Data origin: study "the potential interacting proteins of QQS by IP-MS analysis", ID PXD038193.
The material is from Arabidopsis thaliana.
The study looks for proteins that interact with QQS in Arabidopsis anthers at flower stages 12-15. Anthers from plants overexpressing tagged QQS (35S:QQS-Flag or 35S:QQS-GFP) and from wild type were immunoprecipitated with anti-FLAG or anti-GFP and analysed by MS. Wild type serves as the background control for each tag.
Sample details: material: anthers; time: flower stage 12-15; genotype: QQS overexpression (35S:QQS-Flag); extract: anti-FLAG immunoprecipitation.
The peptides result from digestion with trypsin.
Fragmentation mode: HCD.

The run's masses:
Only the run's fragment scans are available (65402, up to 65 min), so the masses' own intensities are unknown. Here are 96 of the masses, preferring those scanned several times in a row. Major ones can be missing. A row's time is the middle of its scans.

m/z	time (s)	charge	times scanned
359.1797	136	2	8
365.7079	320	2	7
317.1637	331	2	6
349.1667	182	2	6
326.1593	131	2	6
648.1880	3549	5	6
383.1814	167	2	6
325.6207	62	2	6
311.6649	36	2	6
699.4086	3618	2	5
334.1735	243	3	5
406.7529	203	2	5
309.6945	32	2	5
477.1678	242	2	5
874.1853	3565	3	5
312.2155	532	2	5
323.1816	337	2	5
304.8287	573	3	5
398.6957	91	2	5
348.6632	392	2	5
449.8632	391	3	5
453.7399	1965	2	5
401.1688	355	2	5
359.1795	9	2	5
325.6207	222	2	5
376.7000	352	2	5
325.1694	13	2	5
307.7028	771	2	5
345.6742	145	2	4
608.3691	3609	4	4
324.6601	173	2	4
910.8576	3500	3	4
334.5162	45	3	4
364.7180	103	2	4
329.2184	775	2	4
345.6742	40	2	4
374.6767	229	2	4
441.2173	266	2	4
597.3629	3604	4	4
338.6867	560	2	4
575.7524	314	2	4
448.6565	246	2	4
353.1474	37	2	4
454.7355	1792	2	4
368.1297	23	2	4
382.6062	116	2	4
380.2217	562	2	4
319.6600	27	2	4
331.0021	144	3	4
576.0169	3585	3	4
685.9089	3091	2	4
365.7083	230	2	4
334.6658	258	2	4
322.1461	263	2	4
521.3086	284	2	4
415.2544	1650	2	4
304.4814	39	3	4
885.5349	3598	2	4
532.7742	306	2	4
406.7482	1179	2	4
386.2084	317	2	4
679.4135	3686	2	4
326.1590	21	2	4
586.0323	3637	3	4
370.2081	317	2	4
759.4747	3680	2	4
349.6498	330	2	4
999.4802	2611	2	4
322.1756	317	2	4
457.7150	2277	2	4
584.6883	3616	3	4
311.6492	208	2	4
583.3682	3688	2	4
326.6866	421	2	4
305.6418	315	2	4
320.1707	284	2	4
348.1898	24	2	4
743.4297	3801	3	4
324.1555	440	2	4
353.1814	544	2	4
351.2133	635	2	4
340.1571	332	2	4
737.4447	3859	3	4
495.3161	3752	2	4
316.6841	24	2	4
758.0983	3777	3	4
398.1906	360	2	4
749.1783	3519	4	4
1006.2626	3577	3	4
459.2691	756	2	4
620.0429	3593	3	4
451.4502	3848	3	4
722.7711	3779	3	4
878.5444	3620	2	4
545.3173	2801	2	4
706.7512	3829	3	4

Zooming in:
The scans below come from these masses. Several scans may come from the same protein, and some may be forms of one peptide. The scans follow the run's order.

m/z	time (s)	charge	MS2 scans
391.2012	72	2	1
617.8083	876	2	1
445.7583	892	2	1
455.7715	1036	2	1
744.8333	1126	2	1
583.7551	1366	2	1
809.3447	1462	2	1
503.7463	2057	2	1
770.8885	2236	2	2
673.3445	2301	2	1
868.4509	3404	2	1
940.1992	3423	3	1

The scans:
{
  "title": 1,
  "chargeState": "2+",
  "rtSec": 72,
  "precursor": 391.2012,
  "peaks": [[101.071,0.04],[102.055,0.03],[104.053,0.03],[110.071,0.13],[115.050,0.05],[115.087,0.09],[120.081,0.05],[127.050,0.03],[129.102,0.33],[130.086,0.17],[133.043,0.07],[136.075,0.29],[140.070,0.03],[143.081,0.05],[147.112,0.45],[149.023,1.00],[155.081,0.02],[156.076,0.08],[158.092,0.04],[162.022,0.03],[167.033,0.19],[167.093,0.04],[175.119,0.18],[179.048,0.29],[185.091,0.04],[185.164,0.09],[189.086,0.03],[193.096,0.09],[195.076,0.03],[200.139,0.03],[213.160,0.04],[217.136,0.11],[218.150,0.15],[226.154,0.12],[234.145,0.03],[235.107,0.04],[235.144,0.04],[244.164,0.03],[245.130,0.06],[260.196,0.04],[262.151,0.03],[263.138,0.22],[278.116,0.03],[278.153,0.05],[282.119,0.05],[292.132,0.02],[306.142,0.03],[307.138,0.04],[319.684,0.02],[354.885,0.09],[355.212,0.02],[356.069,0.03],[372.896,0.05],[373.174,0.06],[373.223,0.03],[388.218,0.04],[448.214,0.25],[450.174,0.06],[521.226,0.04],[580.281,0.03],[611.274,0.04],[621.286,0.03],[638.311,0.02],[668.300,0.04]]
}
Interpreted peaks: 147.11 [y(1) +K], 278.15 [y(2) +M], 668.30 [y(6)], 213.16 [b(2) +LV], 129.10 [y(1)-H2O], 130.09 [y(1)-NH3], 185.16 [a(2)], 104.05 [immonium M]
Best match: LVGSM[Oxidation]MK
Estimated confidence: doubtful, 25%
Could also be: AAQEAYK at M+1 (doubtful, 5%); another sequence or form (leaning, 70%)

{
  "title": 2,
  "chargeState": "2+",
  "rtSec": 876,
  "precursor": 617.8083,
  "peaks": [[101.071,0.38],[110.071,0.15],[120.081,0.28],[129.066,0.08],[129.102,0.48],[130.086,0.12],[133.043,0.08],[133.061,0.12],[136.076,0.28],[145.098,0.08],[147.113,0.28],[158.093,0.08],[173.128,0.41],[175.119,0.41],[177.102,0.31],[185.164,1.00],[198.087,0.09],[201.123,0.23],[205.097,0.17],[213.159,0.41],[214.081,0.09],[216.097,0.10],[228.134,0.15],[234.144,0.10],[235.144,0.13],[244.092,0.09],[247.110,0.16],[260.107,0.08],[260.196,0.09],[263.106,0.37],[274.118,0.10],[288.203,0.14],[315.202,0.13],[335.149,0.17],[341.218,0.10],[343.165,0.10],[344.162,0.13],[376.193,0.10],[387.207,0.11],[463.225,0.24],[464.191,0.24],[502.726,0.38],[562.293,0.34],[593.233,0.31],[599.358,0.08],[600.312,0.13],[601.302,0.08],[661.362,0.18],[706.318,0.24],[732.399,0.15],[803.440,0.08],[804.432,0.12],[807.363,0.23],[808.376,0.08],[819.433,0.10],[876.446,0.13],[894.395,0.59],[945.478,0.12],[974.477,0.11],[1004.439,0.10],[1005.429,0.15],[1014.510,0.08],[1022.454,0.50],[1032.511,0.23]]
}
Interpreted peaks: 175.12 [y(1) +R], 335.15 [y(2) +C[Carbamidomethyl]], 464.19 [y(3) +E], 593.23 [y(4) +E], 706.32 [y(5) +L], 807.36 [y(6) +T], 894.40 [y(7) +S], 1022.45 [y(8) +Q], 213.16 [b(2) +IV], 341.22 [b(3) +Q], 158.09 [y(1)-NH3], 1004.44 [y(8)-H2O], 1005.43 [y(8)-NH3], 502.73 [y(8)-H2O 2+], 185.16 [a(2)], 101.07 [immonium Q], 133.04 [immonium C(cam)]
Best match: IVQSTLEEC[Carbamidomethyl]R
Estimated confidence: confident, 99%
Could also be: none found

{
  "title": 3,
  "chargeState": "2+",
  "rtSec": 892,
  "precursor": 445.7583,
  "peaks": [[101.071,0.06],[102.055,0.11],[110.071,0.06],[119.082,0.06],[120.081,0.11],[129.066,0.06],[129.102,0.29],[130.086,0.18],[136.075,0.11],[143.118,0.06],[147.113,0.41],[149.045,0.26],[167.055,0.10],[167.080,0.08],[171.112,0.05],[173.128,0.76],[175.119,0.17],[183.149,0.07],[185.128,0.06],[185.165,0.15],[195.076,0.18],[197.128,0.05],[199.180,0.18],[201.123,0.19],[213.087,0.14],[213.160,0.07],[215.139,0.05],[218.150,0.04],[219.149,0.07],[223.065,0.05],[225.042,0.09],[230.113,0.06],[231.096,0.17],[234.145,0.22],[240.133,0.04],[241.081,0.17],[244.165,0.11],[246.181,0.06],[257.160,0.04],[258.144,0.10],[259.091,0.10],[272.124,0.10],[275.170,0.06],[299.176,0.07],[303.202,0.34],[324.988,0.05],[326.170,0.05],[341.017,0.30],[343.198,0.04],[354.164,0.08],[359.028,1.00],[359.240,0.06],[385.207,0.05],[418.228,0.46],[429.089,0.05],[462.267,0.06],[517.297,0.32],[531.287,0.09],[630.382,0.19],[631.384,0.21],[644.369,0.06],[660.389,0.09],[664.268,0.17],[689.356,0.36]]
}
Interpreted peaks: 147.11 [y(1) +K], 531.29 [y(5)], 644.37 [y(6) +L], 129.10 [y(1)-H2O], 130.09 [y(1)-NH3], 219.15 [a(2)], 101.07 [immonium Q], 120.08 [immonium F]
Best match: VFLQAQGK
Estimated confidence: tentative, 60%
Could also be: VFLQAGQK (doubtful, 10%); another sequence or form (doubtful, 30%)

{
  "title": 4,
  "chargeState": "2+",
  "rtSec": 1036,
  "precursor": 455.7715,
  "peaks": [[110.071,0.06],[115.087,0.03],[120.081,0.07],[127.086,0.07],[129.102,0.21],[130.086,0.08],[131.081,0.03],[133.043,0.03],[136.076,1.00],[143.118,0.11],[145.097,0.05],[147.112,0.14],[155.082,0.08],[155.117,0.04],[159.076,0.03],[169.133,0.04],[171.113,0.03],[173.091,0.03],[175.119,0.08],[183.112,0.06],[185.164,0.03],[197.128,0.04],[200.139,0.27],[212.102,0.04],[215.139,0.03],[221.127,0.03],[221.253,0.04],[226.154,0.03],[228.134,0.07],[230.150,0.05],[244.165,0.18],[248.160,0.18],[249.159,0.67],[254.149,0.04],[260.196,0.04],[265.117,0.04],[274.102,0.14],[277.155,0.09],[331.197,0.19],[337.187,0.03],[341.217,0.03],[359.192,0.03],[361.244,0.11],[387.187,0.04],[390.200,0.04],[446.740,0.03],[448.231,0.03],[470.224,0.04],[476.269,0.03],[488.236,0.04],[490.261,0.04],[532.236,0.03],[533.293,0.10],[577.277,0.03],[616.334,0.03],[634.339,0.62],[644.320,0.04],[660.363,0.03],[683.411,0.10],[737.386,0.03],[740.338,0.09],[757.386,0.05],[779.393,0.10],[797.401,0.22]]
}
Interpreted peaks: 147.11 [y(1) +K], 331.20 [y(3) +PS], 683.41 [y(7)], 228.13 [b(2) +NI], 129.10 [y(1)-H2O], 130.09 [y(1)-NH3], 660.36 [b(7)-NH3], 200.14 [a(2)]
Best match: NIGPVVPSK
Estimated confidence: leaning, 70%
Could also be: NIGPVVSPK (doubtful, 5%); another sequence or form (doubtful, 25%)

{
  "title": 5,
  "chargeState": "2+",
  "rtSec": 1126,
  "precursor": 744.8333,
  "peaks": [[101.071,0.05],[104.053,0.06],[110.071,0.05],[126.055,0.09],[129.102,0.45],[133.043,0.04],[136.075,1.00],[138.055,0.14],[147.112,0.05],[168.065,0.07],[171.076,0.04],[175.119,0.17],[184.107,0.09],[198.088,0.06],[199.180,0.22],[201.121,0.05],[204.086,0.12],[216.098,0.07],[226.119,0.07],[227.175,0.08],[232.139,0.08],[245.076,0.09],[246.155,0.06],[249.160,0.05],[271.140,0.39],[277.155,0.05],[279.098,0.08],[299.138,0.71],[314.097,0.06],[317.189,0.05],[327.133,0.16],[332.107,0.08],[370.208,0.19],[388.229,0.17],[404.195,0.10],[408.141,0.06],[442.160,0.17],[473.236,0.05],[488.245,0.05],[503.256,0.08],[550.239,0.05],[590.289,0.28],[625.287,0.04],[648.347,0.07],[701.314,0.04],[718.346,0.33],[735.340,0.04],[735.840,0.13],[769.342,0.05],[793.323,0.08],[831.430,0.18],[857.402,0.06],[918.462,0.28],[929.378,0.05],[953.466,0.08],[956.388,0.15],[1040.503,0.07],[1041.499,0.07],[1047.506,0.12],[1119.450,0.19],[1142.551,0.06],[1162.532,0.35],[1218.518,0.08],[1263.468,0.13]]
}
Interpreted peaks: 175.12 [y(1) +R], 246.16 [y(2) +A], 317.19 [y(3) +A], 388.23 [y(4) +A], 503.26 [y(5) +D], 590.29 [y(6) +S], 718.35 [y(7) +Q], 831.43 [y(8) +L], 918.46 [y(9) +S], 1047.51 [y(10) +E], 1162.53 [y(11) +D], 327.13 [b(2) +YY], 442.16 [b(3) +D], 701.31 [y(7)-NH3], 299.14 [a(2)], 198.09 [internal-QS-H2O], 201.12 [internal-SL], 216.10 [internal-QS], 245.08 [internal-DE], 279.10 [internal-YD], 314.10 [internal-DES-H2O], 332.11 [internal-DES], 408.14 [internal-YDE], 101.07 [immonium Q], 136.08 [immonium Y]
Best match: YYDESLQSDAAAR
Estimated confidence: confident, 99%
Could also be: none found

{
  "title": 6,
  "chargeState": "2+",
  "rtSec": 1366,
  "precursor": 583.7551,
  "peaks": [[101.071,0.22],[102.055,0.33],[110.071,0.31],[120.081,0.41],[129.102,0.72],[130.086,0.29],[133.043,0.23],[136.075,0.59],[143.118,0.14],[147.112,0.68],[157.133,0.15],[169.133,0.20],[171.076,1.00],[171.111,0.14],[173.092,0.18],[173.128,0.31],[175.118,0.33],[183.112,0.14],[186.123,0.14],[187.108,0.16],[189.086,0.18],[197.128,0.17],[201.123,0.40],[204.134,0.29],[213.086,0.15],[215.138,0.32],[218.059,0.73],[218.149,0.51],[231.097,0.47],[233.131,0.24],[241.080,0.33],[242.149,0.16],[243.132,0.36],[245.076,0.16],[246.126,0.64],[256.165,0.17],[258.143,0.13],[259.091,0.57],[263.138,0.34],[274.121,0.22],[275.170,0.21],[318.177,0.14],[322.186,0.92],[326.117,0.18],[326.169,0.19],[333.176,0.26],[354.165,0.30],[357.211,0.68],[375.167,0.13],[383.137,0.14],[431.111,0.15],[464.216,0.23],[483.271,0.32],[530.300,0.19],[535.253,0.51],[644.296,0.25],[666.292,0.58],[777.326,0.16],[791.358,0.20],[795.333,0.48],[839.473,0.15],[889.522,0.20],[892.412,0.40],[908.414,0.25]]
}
Interpreted peaks: 147.11 [y(1) +K], 218.15 [y(2) +A], 333.18 [y(3) +D], 464.22 [y(4) +M], 535.25 [y(5) +A], 666.29 [y(6) +M], 795.33 [y(7) +E], 908.41 [y(8) +I], 259.09 [b(2) +EE], 129.10 [y(1)-H2O], 130.09 [y(1)-NH3], 201.12 [y(2)-NH3], 777.33 [y(7)-H2O], 241.08 [b(2)-H2O], 354.17 [b(3)-H2O], 102.06 [a(1)], 231.10 [a(2)]
Best match: EEIEMAMDAK
Estimated confidence: confident, 99%
Could also be: none found

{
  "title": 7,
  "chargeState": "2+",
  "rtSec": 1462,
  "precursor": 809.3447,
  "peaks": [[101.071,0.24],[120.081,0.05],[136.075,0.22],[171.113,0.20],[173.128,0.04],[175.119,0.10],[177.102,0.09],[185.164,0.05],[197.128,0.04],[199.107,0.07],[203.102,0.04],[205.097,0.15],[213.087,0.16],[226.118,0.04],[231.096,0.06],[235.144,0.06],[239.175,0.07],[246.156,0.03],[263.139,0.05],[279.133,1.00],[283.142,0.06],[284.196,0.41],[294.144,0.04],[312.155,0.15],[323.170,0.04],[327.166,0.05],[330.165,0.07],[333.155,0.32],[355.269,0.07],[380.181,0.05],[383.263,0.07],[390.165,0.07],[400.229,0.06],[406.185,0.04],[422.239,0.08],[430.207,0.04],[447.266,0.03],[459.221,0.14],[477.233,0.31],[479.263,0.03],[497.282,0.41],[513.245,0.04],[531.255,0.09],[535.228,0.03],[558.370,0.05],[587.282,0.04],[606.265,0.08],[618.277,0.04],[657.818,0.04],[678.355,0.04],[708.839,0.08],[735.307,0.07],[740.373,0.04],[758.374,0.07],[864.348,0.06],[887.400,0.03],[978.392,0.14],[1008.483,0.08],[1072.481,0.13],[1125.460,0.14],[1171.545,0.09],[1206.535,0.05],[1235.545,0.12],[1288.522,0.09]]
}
Interpreted peaks: 175.12 [y(1) +R], 246.16 [y(2) +A], 406.19 [y(3) +C[Carbamidomethyl]], 535.23 [y(4) +E], 606.27 [y(5) +A], 735.31 [y(6) +E], 864.35 [y(7) +E], 978.39 [y(8) +N], 1125.46 [y(9) +F], 1288.52 [y(10) +Y], 231.10 [b(2) +ET], 330.17 [b(3) +V], 213.09 [b(2)-H2O], 312.16 [b(3)-H2O], 203.10 [a(2)], 120.08 [immonium F], 136.08 [immonium Y]
Best match: ETVYFNEEAEC[Carbamidomethyl]AR
Estimated confidence: confident, 99%
Could also be: none found
Probable co-eluting peptide: VALVYGQM[Oxidation]NEPPGAR, 2+, precursor 809.41. Ions: 171.11 [b(2)], 284.20 [b(3)], 383.26 [b(4)], 400.23 [y(4)], 497.28 [y(5)], 887.40 [y(8)], 1072.48 [y(10)], 1235.55 [y(11)]

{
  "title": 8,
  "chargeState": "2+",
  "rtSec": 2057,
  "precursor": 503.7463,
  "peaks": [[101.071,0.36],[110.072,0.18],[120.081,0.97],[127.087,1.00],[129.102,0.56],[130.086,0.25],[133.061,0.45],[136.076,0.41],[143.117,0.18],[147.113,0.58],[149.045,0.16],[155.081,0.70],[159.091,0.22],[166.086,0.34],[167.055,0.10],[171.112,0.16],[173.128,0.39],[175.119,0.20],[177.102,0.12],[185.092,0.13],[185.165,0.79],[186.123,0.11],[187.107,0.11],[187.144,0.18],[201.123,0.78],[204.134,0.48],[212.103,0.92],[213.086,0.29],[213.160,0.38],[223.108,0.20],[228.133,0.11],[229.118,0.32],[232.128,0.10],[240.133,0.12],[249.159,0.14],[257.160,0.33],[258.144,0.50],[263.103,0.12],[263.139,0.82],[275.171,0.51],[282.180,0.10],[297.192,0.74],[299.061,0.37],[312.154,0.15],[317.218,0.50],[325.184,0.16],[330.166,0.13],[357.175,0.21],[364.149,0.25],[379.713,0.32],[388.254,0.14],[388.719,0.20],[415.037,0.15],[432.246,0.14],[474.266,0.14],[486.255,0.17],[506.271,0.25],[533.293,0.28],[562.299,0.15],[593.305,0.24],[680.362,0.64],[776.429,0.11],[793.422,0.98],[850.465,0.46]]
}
Interpreted peaks: none made
Best match: no confident match
Several fragments fit a peptide of similar m/z: GPGLFTDIGK, 2+, precursor 502.77. Ions: 147.11 [y(1)], 155.08 [b(2)], 204.13 [y(2)], 212.10 [b(3)], 317.22 [y(3)], 325.18 [b(4)], 432.25 [y(4)], 533.29 [y(5)], 680.36 [y(6)], 850.47 [y(8)]

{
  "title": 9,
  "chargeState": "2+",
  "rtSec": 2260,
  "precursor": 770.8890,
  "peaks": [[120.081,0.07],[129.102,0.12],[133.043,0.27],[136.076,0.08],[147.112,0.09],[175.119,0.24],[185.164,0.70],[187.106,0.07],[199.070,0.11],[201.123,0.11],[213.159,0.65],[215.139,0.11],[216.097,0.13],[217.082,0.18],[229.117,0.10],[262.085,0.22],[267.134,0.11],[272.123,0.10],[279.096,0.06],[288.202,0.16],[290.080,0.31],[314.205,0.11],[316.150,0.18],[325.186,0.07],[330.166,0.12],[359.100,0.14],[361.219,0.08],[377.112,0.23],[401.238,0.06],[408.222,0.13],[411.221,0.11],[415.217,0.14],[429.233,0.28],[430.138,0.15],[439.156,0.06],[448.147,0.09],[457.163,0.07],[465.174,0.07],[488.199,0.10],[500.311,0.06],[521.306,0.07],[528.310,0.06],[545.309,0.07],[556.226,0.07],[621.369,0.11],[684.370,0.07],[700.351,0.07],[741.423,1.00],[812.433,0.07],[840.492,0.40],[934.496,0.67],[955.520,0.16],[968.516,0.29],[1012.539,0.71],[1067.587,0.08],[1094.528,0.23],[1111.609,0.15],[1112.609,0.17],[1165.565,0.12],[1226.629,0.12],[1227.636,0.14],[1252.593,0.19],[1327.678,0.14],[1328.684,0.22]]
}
Interpreted peaks: 147.11 [y(1) +K], 408.22 [y(3) +NF], 521.31 [y(4) +L], 684.37 [y(5) +Y], 812.43 [y(6) +Q], 968.52 [y(8) +GV], 1067.59 [y(9) +V], 129.10 [y(1)-H2O], 457.16 [b(5)-NH3], 120.08 [immonium F], 136.08 [immonium Y]
Best match: SGNTNVGVQYLNFK
Estimated confidence: fairly confident, 90%
Could also be: none found
Probable co-eluting peptide: VLTDVGDVPVQEIR, 2+, precursor 770.42. Ions: 175.12 [y(1)], 213.16 [b(2)], 288.20 [y(2)], 314.21 [b(3)], 429.23 [b(4)], 700.35 [b(7)], 741.42 [y(6)], 840.49 [y(7)], 955.52 [y(8)], 1012.54 [y(9)], 1111.61 [y(10)], 1226.63 [y(11)], 1327.68 [y(12)]

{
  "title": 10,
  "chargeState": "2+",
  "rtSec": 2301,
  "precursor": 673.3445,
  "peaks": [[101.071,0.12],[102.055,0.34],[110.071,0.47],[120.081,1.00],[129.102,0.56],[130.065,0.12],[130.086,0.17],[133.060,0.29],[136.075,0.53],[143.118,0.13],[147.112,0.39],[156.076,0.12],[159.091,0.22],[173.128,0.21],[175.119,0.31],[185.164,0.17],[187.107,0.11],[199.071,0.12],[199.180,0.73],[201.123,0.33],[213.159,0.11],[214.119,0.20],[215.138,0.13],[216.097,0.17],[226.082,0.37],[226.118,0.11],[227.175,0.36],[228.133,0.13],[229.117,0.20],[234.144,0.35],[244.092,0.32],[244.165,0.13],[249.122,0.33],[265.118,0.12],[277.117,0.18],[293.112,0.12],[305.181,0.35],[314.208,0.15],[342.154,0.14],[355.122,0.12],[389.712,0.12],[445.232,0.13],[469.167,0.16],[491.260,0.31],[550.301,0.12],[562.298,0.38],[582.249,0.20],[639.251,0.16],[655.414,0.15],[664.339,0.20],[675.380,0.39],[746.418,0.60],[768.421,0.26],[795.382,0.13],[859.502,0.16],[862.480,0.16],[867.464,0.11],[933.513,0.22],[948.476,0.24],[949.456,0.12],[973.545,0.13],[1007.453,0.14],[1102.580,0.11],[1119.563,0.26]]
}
Interpreted peaks: 147.11 [y(1) +K], 234.14 [y(2) +S], 305.18 [y(3) +A], 491.26 [y(4) +W], 562.30 [y(5) +A], 675.38 [y(6) +L], 746.42 [y(7) +A], 859.50 [y(8) +L], 973.55 [y(9) +N], 1102.58 [y(10) +E], 244.09 [b(2) +EN], 129.10 [y(1)-H2O], 130.09 [y(1)-NH3], 226.08 [b(2)-H2O], 355.12 [b(3)-H2O], 469.17 [b(4)-H2O], 582.25 [b(5)-H2O], 102.06 [a(1)], 216.10 [a(2)], 664.34 [precursor-H2O 2+], 159.09 [immonium W]
Best match: ENENLALAWASK
Estimated confidence: confident, 99%
Could also be: none found

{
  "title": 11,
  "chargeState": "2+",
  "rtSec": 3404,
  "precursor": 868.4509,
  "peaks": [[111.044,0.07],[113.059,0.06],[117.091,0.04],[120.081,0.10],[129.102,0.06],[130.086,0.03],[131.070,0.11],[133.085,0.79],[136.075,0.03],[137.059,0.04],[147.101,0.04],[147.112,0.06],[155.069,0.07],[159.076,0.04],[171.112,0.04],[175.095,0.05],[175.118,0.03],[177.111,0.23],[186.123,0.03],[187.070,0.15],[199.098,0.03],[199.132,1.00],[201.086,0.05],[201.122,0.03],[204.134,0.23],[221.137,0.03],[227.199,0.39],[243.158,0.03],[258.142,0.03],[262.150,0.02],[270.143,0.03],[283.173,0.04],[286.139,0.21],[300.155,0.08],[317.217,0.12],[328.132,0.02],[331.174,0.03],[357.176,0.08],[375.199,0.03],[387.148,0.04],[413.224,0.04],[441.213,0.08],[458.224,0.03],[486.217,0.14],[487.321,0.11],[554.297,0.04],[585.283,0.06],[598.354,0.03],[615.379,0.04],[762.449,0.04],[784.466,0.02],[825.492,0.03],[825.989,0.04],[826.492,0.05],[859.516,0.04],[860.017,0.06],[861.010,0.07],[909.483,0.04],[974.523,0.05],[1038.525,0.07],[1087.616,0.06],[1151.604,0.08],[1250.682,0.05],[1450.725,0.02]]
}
Interpreted peaks: 147.11 [y(1) +K], 204.13 [y(2) +G], 317.22 [y(3) +L], 487.32 [y(5) +GL], 615.38 [y(6) +Q], 762.45 [y(7) +F], 909.48 [y(8) +M[Oxidation]], 1038.53 [y(9) +E], 1151.60 [y(10) +L], 1250.68 [y(11) +V], 187.07 [b(2) +DA], 286.14 [b(3) +V], 357.18 [b(4) +A], 486.22 [b(5) +E], 585.28 [b(6) +V], 129.10 [y(1)-H2O], 130.09 [y(1)-NH3], 186.12 [y(2)-H2O], 598.35 [y(6)-NH3], 974.52 [y(9)-CH4SO], 1087.62 [y(10)-CH4SO], 159.08 [a(2)], 258.14 [a(3)], 458.22 [a(5)], 300.16 [internal-VAE], 120.08 [immonium F]
Best match: DAVAEVLEM[Oxidation]FQGLLGK
Estimated confidence: confident, 99%
Could also be: none found

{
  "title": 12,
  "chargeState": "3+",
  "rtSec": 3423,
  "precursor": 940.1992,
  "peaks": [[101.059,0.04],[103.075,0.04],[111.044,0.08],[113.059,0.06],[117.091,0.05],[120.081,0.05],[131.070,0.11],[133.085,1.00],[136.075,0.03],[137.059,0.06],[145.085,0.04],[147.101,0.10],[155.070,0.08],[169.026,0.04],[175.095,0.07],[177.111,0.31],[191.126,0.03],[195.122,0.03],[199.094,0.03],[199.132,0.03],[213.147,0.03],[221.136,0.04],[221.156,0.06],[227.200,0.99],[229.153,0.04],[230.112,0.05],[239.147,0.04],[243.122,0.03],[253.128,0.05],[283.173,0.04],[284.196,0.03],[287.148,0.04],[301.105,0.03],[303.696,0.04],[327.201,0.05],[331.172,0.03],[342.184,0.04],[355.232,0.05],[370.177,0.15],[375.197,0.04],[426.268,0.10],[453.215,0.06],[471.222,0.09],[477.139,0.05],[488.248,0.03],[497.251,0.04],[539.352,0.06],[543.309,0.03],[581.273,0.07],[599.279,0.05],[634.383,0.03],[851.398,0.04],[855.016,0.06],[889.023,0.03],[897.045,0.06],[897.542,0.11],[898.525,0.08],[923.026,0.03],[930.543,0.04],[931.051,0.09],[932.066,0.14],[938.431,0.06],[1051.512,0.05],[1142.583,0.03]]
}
Interpreted peaks: none made
Best match: none found

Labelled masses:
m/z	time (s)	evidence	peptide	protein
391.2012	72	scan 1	LVGSM[Oxidation]MK (only a guess)	-
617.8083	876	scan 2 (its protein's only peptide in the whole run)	IVQSTLEEC[Carbamidomethyl]R	VAD1 (rests on one peptide)
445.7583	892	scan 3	VFLQAQGK (uncertain)	SNX2B, if the peptide is right
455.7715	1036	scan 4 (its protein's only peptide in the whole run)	NIGPVVPSK (uncertain)	UGT74C1, if the peptide is right (rests on one peptide)
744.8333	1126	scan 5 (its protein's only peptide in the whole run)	YYDESLQSDAAAR	HRD3A (rests on one peptide)
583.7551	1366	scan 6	EEIEMAMDAK	EML
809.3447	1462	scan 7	ETVYFNEEAEC[Carbamidomethyl]AR	EML
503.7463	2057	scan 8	unknown	-
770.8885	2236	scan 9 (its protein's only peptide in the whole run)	SGNTNVGVQYLNFK	SPH15 (rests on one peptide)
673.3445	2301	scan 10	ENENLALAWASK	hypothetical protein (A0A7G2F559)
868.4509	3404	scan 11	DAVAEVLEM[Oxidation]FQGLLGK	EML
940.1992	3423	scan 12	unknown	-

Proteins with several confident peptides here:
- Scans 6, 7 and 11: 3 peptides of Embryogenesis-like protein (EML, Q9M9H3). These scans cover residues 110-148 of its 177 residues.